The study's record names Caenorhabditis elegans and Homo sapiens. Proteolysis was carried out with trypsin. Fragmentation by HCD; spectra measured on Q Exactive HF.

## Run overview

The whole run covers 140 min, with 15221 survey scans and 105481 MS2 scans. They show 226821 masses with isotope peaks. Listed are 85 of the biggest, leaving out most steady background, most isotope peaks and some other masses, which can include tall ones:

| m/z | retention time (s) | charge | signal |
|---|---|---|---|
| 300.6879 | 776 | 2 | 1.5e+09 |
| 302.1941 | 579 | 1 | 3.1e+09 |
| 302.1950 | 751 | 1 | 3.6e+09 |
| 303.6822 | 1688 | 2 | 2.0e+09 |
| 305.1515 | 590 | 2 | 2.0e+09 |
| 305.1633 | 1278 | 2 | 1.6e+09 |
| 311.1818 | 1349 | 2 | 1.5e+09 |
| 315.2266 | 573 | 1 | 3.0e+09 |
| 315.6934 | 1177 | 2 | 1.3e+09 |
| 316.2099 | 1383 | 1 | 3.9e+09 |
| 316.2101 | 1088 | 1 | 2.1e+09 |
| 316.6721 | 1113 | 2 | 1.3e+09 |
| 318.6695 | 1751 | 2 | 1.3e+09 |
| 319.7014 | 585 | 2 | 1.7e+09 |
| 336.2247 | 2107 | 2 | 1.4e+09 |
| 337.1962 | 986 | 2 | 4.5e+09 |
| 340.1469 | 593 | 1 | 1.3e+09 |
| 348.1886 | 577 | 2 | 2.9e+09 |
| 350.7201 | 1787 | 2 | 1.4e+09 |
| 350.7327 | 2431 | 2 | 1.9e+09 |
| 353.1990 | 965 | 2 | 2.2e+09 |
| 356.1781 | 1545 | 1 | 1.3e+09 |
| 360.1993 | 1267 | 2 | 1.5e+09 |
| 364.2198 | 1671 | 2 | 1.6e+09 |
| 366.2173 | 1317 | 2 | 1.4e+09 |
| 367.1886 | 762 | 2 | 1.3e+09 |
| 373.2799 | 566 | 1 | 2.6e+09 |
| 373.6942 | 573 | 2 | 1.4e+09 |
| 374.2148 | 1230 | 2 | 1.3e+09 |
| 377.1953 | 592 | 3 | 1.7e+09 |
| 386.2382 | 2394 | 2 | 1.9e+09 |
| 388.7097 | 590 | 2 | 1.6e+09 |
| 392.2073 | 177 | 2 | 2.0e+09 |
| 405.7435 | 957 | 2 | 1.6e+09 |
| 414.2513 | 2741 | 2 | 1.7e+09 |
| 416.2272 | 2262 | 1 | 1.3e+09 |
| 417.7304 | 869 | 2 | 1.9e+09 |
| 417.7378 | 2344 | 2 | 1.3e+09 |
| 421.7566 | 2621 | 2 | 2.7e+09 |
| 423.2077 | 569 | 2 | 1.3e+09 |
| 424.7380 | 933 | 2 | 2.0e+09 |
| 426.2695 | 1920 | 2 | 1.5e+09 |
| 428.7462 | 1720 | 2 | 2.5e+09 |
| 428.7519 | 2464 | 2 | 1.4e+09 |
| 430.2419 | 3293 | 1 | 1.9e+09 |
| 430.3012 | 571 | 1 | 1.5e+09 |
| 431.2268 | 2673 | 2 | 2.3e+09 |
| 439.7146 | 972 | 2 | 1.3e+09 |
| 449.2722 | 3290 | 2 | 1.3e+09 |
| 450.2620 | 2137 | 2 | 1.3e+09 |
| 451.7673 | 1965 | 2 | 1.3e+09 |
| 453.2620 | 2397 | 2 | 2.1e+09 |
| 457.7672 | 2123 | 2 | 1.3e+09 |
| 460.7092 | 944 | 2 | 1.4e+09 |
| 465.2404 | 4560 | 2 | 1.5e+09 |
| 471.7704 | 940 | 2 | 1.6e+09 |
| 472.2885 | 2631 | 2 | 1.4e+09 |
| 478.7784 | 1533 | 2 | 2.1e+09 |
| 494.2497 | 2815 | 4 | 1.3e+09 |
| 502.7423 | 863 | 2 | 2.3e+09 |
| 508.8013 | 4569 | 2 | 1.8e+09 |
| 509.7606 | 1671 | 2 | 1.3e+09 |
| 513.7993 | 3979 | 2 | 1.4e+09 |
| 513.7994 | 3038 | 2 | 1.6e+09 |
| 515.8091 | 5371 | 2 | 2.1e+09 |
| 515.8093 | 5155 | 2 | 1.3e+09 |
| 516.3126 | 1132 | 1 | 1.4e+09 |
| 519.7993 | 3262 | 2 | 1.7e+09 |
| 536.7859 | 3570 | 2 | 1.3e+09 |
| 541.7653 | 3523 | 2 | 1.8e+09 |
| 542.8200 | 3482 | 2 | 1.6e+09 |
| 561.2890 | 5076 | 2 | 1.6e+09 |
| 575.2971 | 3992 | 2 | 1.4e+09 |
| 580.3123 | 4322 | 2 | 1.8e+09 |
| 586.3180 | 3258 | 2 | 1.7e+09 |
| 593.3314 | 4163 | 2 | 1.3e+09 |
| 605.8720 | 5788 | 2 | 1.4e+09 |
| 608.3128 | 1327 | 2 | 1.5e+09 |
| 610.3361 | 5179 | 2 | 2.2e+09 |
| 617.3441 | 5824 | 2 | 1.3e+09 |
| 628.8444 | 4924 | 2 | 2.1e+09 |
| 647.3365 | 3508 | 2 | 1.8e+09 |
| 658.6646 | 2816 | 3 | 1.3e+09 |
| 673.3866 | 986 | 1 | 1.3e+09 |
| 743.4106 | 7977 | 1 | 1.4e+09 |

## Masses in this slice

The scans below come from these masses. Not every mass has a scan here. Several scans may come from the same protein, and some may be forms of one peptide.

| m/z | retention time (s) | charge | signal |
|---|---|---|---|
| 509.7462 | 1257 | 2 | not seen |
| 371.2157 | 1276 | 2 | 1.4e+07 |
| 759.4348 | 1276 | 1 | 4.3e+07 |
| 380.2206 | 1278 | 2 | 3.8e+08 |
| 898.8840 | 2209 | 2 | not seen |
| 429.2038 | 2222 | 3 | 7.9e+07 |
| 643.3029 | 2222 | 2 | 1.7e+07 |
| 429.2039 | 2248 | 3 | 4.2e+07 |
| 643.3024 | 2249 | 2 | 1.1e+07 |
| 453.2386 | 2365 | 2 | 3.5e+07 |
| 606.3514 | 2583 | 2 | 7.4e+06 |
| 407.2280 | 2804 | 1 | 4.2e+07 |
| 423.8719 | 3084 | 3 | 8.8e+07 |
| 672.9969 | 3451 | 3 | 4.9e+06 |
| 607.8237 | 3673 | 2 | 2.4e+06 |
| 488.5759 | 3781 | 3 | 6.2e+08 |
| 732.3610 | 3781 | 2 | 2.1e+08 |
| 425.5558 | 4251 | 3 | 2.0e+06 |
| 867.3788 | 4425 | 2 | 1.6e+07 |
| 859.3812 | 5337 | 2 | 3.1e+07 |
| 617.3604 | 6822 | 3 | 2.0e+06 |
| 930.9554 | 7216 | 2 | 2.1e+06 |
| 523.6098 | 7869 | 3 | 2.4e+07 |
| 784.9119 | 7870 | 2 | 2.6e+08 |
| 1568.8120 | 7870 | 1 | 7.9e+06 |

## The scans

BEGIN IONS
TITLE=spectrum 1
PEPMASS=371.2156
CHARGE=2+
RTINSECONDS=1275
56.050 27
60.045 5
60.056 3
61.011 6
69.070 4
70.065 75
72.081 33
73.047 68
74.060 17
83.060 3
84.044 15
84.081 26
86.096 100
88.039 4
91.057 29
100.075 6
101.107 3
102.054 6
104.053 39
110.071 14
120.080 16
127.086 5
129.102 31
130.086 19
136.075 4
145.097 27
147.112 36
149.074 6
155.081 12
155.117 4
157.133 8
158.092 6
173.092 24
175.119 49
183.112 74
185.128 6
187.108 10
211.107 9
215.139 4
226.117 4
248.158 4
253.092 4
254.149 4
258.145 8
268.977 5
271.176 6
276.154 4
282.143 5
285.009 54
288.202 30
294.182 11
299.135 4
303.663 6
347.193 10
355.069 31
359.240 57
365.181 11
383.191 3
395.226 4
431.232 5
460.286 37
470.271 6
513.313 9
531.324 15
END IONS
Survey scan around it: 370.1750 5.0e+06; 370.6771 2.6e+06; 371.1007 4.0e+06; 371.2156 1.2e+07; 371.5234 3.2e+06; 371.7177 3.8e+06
Fragment ions:
y1 +R	175.119
y2 +I	288.202
y3 +A	359.240
y4 +T	460.286
y5 +A	531.324
b2 +E[Dehydrated]V	211.107
b3 +A	282.143
b4 +T	383.191
y1-17	158.092
y2-17	271.176
y5-18	513.313
b4-18	365.181
a1	84.044
a2	183.112
a3	254.149
imm. V	72.081
imm. T	74.060
imm. L/I	86.096
Possible sequences: {"E[Dehydrated]VATAIR": 0.90}
Protein: Small ribosomal subunit protein uS5 (RPS2, P15880, Homo sapiens) (or a close relative)

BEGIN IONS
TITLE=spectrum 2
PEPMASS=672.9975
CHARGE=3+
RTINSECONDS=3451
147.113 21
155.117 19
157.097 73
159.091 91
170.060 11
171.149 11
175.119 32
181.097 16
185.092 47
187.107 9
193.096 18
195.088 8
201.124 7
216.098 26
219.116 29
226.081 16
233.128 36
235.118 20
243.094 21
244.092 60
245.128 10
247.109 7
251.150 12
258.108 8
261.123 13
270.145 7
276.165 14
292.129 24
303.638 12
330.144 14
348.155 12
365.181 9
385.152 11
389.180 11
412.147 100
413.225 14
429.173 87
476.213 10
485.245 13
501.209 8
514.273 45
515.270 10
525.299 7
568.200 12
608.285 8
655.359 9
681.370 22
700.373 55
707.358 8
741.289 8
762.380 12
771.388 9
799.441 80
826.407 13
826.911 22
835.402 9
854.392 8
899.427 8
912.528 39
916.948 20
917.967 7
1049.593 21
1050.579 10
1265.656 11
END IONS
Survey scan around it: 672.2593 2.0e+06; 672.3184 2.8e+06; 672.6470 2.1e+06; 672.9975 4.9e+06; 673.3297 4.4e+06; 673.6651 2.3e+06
Fragment ions:
y1 +R	175.119
y2 +T	276.165
y3 +H	413.225
y4 +T	514.273
y5 +K[Carboxymethyl]	700.373
y6 +V	799.441
y7 +L	912.528
y8 +H	1049.593
y8^2+	525.299
y10 +TD	1265.656
y12^2+ +EF	771.388
y14^2+ +YQ	916.948
b2 +SP	185.092
b3 +Y	348.155
b4 +Q	476.213
y12-18^2+	762.380
y13-18^2+	826.407
y13-17^2+	826.911
b3-18	330.144
a2	157.097
internal-PYQ	389.180
internal-FTDH	501.209
Possible sequences: {"SPYQEFTDHLVK[Carboxymethyl]THTR": 0.75}
Protein: Small ribosomal subunit protein uS5 (RPS2, P15880, Homo sapiens), if the peptide is right

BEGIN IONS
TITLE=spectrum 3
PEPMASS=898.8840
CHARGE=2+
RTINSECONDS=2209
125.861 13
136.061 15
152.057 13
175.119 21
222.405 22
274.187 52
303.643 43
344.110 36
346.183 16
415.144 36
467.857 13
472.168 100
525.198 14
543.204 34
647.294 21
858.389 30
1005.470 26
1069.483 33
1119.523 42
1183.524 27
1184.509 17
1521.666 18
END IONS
Fragment ions:
y1 +R	175.119
y3 +GN	346.183
y6 +PGM[Oxidation]	647.294
y9 +PGG	858.389
y12 +PGG	1069.483
y14 +GG	1183.524
b3 +[Acetyl]-ADD	344.110
b4 +A	415.144
b5 +G	472.168
b6 +A	543.204
y14-64	1119.523
b6-18	525.198
Possible sequences: {"[Acetyl]-ADDAGAAGGPGGPGGPGM[Oxidation]GNR": 0.99}
Protein: Small ribosomal subunit protein uS5 (RPS2, P15880, Homo sapiens)

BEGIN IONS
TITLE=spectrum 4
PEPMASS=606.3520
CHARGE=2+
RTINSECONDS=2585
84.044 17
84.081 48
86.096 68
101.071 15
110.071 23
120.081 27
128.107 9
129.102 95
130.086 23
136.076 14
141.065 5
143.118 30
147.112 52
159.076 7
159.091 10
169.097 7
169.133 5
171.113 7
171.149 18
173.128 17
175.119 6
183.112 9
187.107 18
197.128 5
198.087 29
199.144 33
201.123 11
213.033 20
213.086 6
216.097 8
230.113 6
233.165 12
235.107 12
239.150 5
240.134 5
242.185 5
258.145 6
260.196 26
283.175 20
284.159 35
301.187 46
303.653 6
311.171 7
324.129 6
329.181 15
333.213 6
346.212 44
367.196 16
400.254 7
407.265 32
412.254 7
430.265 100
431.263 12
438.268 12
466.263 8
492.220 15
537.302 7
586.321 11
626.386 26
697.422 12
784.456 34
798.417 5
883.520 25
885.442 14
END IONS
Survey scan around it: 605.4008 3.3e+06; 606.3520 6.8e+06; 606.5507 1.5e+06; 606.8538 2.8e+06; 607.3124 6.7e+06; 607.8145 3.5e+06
Fragment ions:
y1 +K	147.112
y2 +K[Carboxymethyl]	333.213
y3 +P	430.265
y5 +PV	626.386
y6 +A	697.422
y7 +S	784.456
y8 +V	883.520
b2 +GT	159.076
b3 +G	216.097
b4 +I	329.181
b7 +VSA	586.321
y1-18	129.102
y1-17	130.086
y3-18	412.254
b2-18	141.065
b3-18	198.087
b4-18	311.171
a4	301.187
internal-VSA-18	240.134
internal-VSA	258.145
imm. K-17	84.081
imm. L/I	86.096
Possible sequences: {"GTGIVSAPVPK[Carboxymethyl]K": 0.75}
Protein: Small ribosomal subunit protein uS5 (RPS2, P15880, Homo sapiens) (or a close relative), if the peptide is right

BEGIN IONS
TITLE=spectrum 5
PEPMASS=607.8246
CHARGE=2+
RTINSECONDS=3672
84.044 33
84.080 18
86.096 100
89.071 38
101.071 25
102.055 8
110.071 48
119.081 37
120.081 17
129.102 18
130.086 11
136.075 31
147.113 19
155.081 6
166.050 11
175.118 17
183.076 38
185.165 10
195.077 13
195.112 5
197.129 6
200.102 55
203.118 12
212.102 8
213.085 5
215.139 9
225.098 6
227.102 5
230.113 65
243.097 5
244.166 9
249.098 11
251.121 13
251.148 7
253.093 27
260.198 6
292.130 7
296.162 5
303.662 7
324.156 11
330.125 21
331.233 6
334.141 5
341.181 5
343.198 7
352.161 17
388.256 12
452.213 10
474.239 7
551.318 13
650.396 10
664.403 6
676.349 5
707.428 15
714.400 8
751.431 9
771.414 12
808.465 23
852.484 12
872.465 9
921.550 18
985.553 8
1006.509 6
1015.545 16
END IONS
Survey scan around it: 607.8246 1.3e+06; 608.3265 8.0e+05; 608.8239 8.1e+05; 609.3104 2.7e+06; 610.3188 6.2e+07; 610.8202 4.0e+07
Fragment ions:
y1 +K	147.113
y2 +L	260.198
y3 +A	331.233
y4 +G	388.256
y5 +Y	551.318
y6 +I	664.403
y7 +S	751.431
y8 +T	852.484
y9 +Y	1015.545
b2 +AQ	200.102
y1-18	129.102
y1-17	130.086
b2-17	183.076
internal-YGA	292.130
imm. Q-17	84.044
imm. K-17	84.080
imm. L/I	86.096
imm. Q	101.071
imm. Y	136.075
Possible sequences: {"AQYTSIYGALK": 0.99}
Protein: Mitoferrin-1 (SLC25A37, Q9NYZ2, Homo sapiens)

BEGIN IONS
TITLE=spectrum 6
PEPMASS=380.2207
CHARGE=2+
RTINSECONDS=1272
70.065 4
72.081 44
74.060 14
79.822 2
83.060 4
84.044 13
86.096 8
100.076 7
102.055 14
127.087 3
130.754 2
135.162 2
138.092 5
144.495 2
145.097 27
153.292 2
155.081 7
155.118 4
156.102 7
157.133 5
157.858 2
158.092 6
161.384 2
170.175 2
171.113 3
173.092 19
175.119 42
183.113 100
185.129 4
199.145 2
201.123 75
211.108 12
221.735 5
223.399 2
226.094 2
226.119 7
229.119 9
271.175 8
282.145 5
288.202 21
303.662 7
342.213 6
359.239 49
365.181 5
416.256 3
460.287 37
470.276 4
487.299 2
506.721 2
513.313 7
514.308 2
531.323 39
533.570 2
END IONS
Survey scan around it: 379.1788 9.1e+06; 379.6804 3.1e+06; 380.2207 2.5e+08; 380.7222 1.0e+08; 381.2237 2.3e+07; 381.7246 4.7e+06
Compared with scan 1, this peptide measures about 18.01 Da heavier. Recurring here: scan 1's y1, y2, y3, y4 and y5. Shifted by that mass: scan 1's b2 to 229.119.
Fragment ions:
y1 +R	175.119
y2 +I	288.202
y3 +A	359.239
y4 +T	460.287
y5 +A	531.323
b2 +EV	229.119
y1-17	158.092
y2-17	271.175
y3-17	342.213
y5-18	513.313
b2-18	211.108
b3-18	282.145
a1	102.055
a2	201.123
internal-AT-28	145.097
internal-AT-18	155.081
internal-AI-28	157.133
internal-VA	171.113
internal-AT	173.092
internal-AI	185.129
imm. V	72.081
imm. T	74.060
imm. E-18	84.044
imm. L/I	86.096
Possible sequences: {"EVATAIR": 0.95}
Protein: Small ribosomal subunit protein uS5 (RPS2, P15880, Homo sapiens) (or a close relative)

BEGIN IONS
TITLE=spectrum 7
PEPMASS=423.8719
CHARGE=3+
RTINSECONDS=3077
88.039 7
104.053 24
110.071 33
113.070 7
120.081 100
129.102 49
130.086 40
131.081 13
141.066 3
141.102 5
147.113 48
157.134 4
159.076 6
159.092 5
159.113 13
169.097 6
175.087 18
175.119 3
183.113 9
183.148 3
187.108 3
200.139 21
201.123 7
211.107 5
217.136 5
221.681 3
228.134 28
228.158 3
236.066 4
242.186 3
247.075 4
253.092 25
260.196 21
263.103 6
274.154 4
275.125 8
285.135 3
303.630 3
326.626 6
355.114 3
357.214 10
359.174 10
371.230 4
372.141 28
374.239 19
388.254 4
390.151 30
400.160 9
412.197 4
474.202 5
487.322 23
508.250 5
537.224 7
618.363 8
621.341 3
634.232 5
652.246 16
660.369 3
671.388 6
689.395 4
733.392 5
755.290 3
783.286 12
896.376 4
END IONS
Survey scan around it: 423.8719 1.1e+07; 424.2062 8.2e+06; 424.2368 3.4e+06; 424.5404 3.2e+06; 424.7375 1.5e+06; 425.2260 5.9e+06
Fragment ions:
y1 +K	147.113
y2 +I	260.196
y3 +N	374.239
y4 +I	487.322
y5 +M	618.363
y6 +D	733.392
b2 +DH	253.092
b3 +H	390.151
b4 +F	537.224
b5 +D	652.246
b5^2+	326.626
b6 +M	783.286
b7 +I	896.376
y1-18	129.102
y1-17	130.086
y2-18	242.186
y3-17	357.214
b3-18	372.141
b5-18	634.232
a1	88.039
a6	755.290
internal-IN-28	200.139
internal-IN	228.134
internal-DM	247.075
internal-FD	263.103
internal-HH	275.125
internal-HF	285.135
internal-MIN	359.174
internal-HFD	400.160
internal-DMIN	474.202
imm. M	104.053
imm. H	110.071
imm. F	120.081
Possible sequences: {"DHHFDMINIK": 0.99}
Protein: NADH dehydrogenase [ubiquinone] 1 alpha subcomplex assembly factor 4 (NDUFAF4, Q9P032, Homo sapiens)

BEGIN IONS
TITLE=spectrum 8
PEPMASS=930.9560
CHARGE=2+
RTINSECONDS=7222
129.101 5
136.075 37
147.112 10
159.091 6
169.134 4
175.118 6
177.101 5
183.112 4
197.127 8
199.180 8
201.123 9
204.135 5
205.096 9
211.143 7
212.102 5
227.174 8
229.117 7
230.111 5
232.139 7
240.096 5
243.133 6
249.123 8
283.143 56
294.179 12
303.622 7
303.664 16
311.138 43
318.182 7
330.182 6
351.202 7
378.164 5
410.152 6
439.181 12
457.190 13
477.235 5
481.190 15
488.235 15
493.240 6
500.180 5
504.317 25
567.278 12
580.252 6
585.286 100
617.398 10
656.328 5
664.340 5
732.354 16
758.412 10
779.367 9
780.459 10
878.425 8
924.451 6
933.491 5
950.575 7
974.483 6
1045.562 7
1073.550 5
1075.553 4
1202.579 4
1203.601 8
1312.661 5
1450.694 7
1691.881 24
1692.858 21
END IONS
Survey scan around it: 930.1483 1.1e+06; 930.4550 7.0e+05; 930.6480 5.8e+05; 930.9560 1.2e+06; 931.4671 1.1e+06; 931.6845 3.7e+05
Fragment ions:
y1 +K	147.112
y4 +PED	488.235
y5 +P	585.286
y6 +F	732.354
y8 +EI	974.483
y9 +V	1073.550
y10 +E	1202.579
y12 +TF	1450.694
b2 +YF	311.138
y1-18	129.101
y5-18	567.278
b4-18	493.240
a2	283.143
internal-VT-18	183.112
internal-VT	201.123
internal-EV	229.117
internal-EI	243.133
internal-TF	249.123
internal-TFE	378.164
internal-PPED	439.181
internal-VTFE	477.235
imm. Y	136.075
Possible sequences: {"YFVTFEVEIFPPEDK at M+1": 0.99}
Protein: NADH dehydrogenase [ubiquinone] 1 alpha subcomplex assembly factor 4 (NDUFAF4, Q9P032, Homo sapiens)

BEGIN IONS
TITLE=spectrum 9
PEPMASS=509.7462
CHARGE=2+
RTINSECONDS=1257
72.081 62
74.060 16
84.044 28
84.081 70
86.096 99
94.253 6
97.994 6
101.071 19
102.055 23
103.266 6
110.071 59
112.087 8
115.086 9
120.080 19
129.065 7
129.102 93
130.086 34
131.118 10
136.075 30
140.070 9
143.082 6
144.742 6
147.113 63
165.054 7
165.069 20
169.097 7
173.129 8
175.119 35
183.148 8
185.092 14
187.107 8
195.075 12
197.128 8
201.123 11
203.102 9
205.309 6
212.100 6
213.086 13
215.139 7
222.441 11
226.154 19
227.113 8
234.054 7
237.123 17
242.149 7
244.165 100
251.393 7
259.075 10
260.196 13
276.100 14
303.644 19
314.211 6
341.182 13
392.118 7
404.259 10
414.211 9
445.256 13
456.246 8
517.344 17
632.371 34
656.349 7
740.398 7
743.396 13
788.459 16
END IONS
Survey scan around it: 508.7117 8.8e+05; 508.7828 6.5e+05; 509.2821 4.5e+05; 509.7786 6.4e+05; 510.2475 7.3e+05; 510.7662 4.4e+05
Fragment ions:
y1 +K	147.113
y2 +P	244.165
y4 +PD	456.246
y7 +SLS	743.396
b2 +M[Oxidation]Q	276.100
y1-18	129.102
y1-17	130.086
y2-18	226.154
y3-18	341.182
b2-17	259.075
imm. Q-17	84.044
imm. K-17	84.081
imm. L/I	86.096
imm. Q	101.071
Possible sequences: {"M[Oxidation]QSLSPDPK": 0.99}
Protein: Mitoferrin-1 (SLC25A37, Q9NYZ2, Homo sapiens)

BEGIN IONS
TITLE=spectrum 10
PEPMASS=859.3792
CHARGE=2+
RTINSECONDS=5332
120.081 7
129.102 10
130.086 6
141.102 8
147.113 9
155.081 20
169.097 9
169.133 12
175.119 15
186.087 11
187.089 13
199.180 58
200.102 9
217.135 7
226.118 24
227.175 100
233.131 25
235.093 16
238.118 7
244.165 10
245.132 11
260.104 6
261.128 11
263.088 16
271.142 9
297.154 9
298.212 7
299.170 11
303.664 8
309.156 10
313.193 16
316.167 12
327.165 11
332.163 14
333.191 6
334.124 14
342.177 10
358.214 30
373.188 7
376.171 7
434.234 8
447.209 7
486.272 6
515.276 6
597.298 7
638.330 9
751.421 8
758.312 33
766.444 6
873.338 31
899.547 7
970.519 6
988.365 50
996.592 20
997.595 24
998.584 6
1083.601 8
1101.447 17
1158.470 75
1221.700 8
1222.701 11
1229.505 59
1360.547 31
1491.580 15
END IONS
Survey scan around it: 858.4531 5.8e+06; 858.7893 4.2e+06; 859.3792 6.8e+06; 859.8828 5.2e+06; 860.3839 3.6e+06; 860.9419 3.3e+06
Fragment ions: none
Possible sequences: no peptide assigned

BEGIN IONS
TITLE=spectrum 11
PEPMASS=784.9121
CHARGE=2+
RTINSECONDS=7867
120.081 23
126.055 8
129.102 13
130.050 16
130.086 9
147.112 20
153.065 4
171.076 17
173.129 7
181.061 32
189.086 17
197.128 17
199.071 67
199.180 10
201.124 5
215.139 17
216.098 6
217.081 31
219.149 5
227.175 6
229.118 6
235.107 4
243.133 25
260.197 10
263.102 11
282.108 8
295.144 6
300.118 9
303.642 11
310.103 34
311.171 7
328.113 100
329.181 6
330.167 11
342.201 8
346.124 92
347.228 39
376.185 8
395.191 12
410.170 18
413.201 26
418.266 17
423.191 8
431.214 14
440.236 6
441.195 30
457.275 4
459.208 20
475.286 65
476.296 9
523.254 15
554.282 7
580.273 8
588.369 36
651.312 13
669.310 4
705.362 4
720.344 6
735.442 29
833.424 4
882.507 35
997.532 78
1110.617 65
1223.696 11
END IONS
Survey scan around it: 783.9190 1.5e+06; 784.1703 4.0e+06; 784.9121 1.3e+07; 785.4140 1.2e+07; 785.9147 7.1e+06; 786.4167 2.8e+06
Fragment ions:
y1 +K	147.112
y2 +L	260.197
y3 +S	347.228
y4 +A	418.266
y5 +G	475.286
y6 +L	588.369
y7 +F	735.442
y8 +F	882.507
y9 +D	997.532
y10 +I	1110.617
y11 +I	1223.696
b2 +ES	217.081
b3 +E	346.124
b4 +I	459.208
y1-18	129.102
y1-17	130.086
y5-18	457.275
b2-18	199.071
b3-18	328.113
b4-18	441.195
b5-18	554.282
b6-18	669.310
a2	189.086
a4	431.214
internal-SL-28	173.129
internal-II-28	199.180
internal-SL	201.124
internal-EI-28	215.139
internal-GAS	216.098
internal-II	227.175
internal-ID	229.118
internal-DF-28	235.107
internal-EI	243.133
internal-DF	263.102
internal-FF	295.144
internal-LGAS	329.181
internal-SEI	330.167
internal-IID	342.201
internal-IDF	376.185
internal-DFF	410.170
internal-IDFF	523.254
imm. F	120.081
Possible sequences: {"ESEIIDFFLGASLK": 0.99}
Protein: Small ribosomal subunit protein uS5 (RPS2, P15880, Homo sapiens)

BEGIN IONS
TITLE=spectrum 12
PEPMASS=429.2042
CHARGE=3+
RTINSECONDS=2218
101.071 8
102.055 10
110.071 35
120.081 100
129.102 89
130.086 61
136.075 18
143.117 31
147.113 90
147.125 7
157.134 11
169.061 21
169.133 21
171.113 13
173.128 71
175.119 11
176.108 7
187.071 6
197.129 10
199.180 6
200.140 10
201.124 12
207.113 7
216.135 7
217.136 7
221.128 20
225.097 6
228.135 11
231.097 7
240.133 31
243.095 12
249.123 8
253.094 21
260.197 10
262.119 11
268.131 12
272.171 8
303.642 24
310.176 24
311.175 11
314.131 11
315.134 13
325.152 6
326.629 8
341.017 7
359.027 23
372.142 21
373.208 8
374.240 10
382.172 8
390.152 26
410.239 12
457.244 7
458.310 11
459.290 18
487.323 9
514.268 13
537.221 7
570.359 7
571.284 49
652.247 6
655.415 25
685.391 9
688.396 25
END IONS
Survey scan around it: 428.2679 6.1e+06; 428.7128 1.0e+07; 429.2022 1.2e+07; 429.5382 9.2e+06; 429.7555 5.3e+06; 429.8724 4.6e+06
Compared with scan 7, the neutral mass is about 16.00 Da heavier. Shared peaks include scan 7's b3, b4, b5, b5^2+, y1, y2, y3 and y4.
Fragment ions:
y1 +K	147.113
y2 +I	260.197
y3 +N	374.240
y4 +I	487.323
b2 +DH	253.094
b3 +H	390.152
b4 +F	537.221
b5 +D	652.247
b5^2+	326.629
y1-18	129.102
y1-17	130.086
y5-64	570.359
y6-64	685.391
b3-18	372.142
a2	225.097
imm. H	110.071
imm. F	120.081
Possible sequences: {"DHHFDM[Oxidation]INIK": 0.99}
Protein: NADH dehydrogenase [ubiquinone] 1 alpha subcomplex assembly factor 4 (NDUFAF4, Q9P032, Homo sapiens)

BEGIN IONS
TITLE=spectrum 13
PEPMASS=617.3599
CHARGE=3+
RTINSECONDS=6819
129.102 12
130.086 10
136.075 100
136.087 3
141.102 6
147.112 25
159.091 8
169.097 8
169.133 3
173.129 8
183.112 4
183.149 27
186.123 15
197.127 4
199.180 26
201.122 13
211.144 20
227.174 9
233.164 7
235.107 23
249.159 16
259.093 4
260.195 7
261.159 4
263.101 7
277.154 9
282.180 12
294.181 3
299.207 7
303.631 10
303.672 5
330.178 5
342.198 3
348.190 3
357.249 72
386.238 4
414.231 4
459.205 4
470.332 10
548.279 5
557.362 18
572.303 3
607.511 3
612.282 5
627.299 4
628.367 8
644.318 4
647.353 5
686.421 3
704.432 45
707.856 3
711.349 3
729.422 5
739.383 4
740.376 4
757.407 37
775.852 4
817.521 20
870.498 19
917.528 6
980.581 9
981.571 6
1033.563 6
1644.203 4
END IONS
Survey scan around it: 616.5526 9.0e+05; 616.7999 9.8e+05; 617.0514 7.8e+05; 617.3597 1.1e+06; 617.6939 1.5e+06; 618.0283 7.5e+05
Fragment ions:
y1 +K	147.112
y2 +I	260.195
y3 +P	357.249
y4 +L	470.332
y5 +S	557.362
y6 +F	704.432
y7 +L	817.521
y8 +Y	980.581
b2 +IK[Carbamidomethyl]	299.207
b3 +S	386.238
b5 +LE	628.367
b6 +E	757.407
b7 +I	870.498
b8 +Y	1033.563
b10^2+ +LF	647.353
y1-18	129.102
y1-17	130.086
y6-18	686.421
b2-17	282.180
b2-18^2+	141.102
b6-17	740.376
internal-SL-28	173.129
internal-SL-18	183.112
internal-LP-28	183.149
internal-SL	201.122
internal-LP	211.144
internal-LF-28	233.164
internal-FS	235.107
internal-IY-28	249.159
internal-EE	259.093
internal-LF	261.159
internal-IY	277.154
internal-LFS-18	330.178
internal-LFS	348.190
internal-SLEE	459.205
imm. Y	136.075
Possible sequences: {"IK[Carbamidomethyl]SLEEIYLFSLPIK": 0.70, "[Carbamidomethyl]-IKSLEEIYLFSLPIK": 0.05}
Protein: Small ribosomal subunit protein uS5 (RPS2, P15880, Homo sapiens), if the peptide is right

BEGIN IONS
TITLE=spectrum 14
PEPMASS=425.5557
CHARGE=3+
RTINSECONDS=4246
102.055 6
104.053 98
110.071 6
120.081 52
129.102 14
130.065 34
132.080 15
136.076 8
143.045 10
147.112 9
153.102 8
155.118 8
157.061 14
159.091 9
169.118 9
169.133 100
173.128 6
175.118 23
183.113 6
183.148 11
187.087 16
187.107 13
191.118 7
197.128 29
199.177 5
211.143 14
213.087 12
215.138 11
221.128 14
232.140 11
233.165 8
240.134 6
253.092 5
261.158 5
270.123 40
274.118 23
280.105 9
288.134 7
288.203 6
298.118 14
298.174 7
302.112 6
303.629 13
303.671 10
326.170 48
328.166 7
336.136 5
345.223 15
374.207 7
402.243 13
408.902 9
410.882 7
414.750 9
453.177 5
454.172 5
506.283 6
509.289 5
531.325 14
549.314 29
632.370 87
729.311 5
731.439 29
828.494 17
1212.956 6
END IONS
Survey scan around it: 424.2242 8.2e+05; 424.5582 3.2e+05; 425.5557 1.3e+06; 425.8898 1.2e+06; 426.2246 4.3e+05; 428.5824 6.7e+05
Fragment ions:
y1 +R	175.118
y2 +G	232.140
y3 +L	345.223
y4 +K[Carboxymethyl]	531.325
y5 +T	632.370
y6 +V	731.439
y7 +P	828.494
y7^2+	414.750
b2-18	298.118
a1	102.055
a2	288.134
internal-PVT	298.174
internal-MPV	328.166
imm. M	104.053
imm. W	159.091
Possible sequences: {"EWMPVTK[Carboxymethyl]LGR": 0.75}
Protein: Small ribosomal subunit protein uS5 (RPS2, P15880, Homo sapiens), if the peptide is right

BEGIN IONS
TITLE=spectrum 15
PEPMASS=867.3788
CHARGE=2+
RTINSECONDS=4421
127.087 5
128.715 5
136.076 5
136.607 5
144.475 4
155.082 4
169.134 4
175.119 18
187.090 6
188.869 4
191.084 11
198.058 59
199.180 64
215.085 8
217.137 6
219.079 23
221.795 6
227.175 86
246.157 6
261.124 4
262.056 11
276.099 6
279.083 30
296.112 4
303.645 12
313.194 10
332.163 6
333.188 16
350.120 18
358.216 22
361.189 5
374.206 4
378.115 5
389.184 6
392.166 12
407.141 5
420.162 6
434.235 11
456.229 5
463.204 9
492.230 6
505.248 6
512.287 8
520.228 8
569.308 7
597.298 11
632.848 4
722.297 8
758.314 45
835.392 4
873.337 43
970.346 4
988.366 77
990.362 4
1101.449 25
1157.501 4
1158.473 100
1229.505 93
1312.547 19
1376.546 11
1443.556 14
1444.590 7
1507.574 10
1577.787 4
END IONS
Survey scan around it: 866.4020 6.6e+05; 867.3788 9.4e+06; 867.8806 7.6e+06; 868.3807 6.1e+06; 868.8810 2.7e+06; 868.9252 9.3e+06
Fragment ions: none
Possible sequences: unassigned

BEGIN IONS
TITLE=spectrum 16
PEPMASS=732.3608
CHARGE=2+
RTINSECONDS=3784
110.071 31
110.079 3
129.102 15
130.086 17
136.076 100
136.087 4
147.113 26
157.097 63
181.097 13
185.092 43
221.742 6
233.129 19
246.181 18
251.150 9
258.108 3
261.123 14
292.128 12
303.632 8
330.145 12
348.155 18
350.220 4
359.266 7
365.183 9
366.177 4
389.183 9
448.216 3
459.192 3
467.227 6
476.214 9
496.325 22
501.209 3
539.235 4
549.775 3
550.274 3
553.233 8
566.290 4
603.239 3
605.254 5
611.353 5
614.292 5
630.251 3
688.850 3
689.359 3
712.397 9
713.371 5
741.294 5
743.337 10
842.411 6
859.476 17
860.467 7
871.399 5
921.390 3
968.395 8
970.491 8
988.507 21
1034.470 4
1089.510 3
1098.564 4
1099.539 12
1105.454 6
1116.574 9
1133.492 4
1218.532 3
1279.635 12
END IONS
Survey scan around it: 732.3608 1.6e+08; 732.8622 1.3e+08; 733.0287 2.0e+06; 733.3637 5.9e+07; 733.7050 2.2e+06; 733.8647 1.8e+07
Fragment ions:
y1 +K	147.113
y2 +V	246.181
y3 +L	359.266
y4 +H	496.325
y5 +D	611.353
y6 +T	712.397
y7 +F	859.476
y8 +E	988.507
y9 +Q	1116.574
y10 +Y	1279.635
y11^2+ +P	688.850
b2 +SP	185.092
b3 +Y	348.155
b4 +Q	476.214
b5 +E	605.254
b8 +FTD	968.395
b9 +H	1105.454
b9^2+	553.233
b10 +L	1218.532
y1-18	129.102
y1-17	130.086
y8-18	970.491
y9-18	1098.564
y9-17	1099.539
y9-18^2+	549.775
y9-17^2+	550.274
b3-18	330.145
b4-17	459.192
a2	157.097
a4	448.216
internal-PY-28	233.129
internal-HL	251.150
internal-QE	258.108
internal-PY	261.123
internal-YQ	292.128
internal-HLV	350.220
internal-DHL	366.177
internal-PYQ	389.183
internal-TDHL	467.227
internal-FTDH	501.209
imm. H	110.071
imm. Y	136.076
Possible sequences: {"SPYQEFTDHLVK": 0.99}
Protein: Small ribosomal subunit protein uS5 (RPS2, P15880, Homo sapiens)

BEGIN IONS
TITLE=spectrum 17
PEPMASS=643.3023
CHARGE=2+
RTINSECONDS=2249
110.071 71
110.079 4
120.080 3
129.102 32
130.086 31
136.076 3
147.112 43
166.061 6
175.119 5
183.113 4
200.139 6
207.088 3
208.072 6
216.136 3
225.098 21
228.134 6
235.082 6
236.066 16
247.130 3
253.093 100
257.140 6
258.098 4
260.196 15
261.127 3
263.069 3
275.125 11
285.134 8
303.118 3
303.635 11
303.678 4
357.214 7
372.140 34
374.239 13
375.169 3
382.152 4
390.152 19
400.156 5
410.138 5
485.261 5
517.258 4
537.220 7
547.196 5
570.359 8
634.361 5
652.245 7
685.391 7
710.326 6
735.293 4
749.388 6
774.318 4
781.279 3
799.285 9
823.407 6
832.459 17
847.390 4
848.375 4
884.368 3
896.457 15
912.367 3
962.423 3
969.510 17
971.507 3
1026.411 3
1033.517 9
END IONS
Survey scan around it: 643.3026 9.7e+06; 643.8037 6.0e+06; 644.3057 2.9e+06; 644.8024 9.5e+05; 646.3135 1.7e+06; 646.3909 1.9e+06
The same neutral mass as scan 12, in a different charge state. Shared peaks include scan 12's b2, b3, b4, b5, y1, y2 and y3.
Fragment ions:
y1 +K	147.112
y2 +I	260.196
y3 +N	374.239
y5 +M[Oxidation]I	634.361
y6 +D	749.388
y7 +F	896.457
y8 +H	1033.517
y8^2+	517.258
b2 +DH	253.093
b3 +H	390.152
b4 +F	537.220
b5 +D	652.245
b6 +M[Oxidation]	799.285
b7 +I	912.367
b8 +N	1026.411
y1-18	129.102
y1-17	130.086
y3-17	357.214
y5-64	570.359
y6-64	685.391
y7-64	832.459
y8-64	969.510
y8-64^2+	485.261
b2-18	235.082
b3-18	372.140
b6-18	781.279
a2	225.098
a7	884.368
internal-IN-28	200.139
internal-IN	228.134
internal-HH-28	247.130
internal-HF-28	257.140
internal-M[Oxidation]I	261.127
internal-DM[Oxidation]	263.069
internal-HH	275.125
internal-HF	285.134
internal-M[Oxidation]IN	375.169
internal-FDM[Oxidation]	410.138
internal-HFDM[Oxidation]	547.196
imm. H	110.071
imm. F	120.080
Possible sequences: {"DHHFDM[Oxidation]INIK": 0.99}
Protein: NADH dehydrogenase [ubiquinone] 1 alpha subcomplex assembly factor 4 (NDUFAF4, Q9P032, Homo sapiens)

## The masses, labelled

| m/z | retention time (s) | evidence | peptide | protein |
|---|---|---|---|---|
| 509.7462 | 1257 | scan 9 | M[Oxidation]QSLSPDPK | SLC25A37 |
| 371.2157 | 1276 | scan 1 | E[Dehydrated]VATAIR | RPS2 (or a close relative) |
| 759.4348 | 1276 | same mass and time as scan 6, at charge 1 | EVATAIR | RPS2 (or a close relative) |
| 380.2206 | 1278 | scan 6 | EVATAIR | RPS2 (or a close relative) |
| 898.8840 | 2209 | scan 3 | [Acetyl]-ADDAGAAGGPGGPGGPGM[Oxidation]GNR | RPS2 |
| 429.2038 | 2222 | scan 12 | DHHFDM[Oxidation]INIK | NDUFAF4 |
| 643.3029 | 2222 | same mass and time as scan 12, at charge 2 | DHHFDM[Oxidation]INIK | NDUFAF4 |
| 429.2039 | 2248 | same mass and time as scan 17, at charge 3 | DHHFDM[Oxidation]INIK | NDUFAF4 |
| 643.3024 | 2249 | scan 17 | DHHFDM[Oxidation]INIK | NDUFAF4 |
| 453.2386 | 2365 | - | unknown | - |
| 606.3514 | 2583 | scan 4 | GTGIVSAPVPK[Carboxymethyl]K (uncertain) | RPS2 (or a close relative), if the peptide is right |
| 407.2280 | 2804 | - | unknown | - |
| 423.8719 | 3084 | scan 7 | DHHFDMINIK | NDUFAF4 |
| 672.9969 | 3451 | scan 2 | SPYQEFTDHLVK[Carboxymethyl]THTR (uncertain) | RPS2, if the peptide is right |
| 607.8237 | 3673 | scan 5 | AQYTSIYGALK | SLC25A37 |
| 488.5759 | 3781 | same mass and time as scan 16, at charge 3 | SPYQEFTDHLVK | RPS2 |
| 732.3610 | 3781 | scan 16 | SPYQEFTDHLVK | RPS2 |
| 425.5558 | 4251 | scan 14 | EWMPVTK[Carboxymethyl]LGR (uncertain) | RPS2, if the peptide is right |
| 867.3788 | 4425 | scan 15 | unknown | - |
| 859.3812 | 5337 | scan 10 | unknown | - |
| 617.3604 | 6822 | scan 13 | IK[Carbamidomethyl]SLEEIYLFSLPIK (uncertain) | RPS2, if the peptide is right |
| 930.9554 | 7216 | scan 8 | YFVTFEVEIFPPEDK at M+1 | NDUFAF4 |
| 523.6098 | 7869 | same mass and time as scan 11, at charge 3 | ESEIIDFFLGASLK | RPS2 |
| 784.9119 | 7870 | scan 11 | ESEIIDFFLGASLK | RPS2 |
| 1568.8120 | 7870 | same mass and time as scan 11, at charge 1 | ESEIIDFFLGASLK | RPS2 |

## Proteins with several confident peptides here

- Scans 1, 3, 6, 11 and 16: 4 peptides of Small ribosomal subunit protein uS5 (RPS2, P15880, Homo sapiens). These scans cover residues 2-22, 90-103, 146-152 and 264-275 of its 293 residues. 1 of the peptides could also come from a close relative. Scans 2, 4, 13 and 14 may belong here too.
- Scans 5 and 9: 2 peptides of Mitoferrin-1 (SLC25A37, Q9NYZ2, Homo sapiens). These scans cover residues 73-92 of its 338 residues.
- Scans 7, 8, 12 and 17: 2 peptides of NADH dehydrogenase [ubiquinone] 1 alpha subcomplex assembly factor 4 (NDUFAF4, Q9P032, Homo sapiens). These scans cover residues 98-107 and 155-169 of its 175 residues.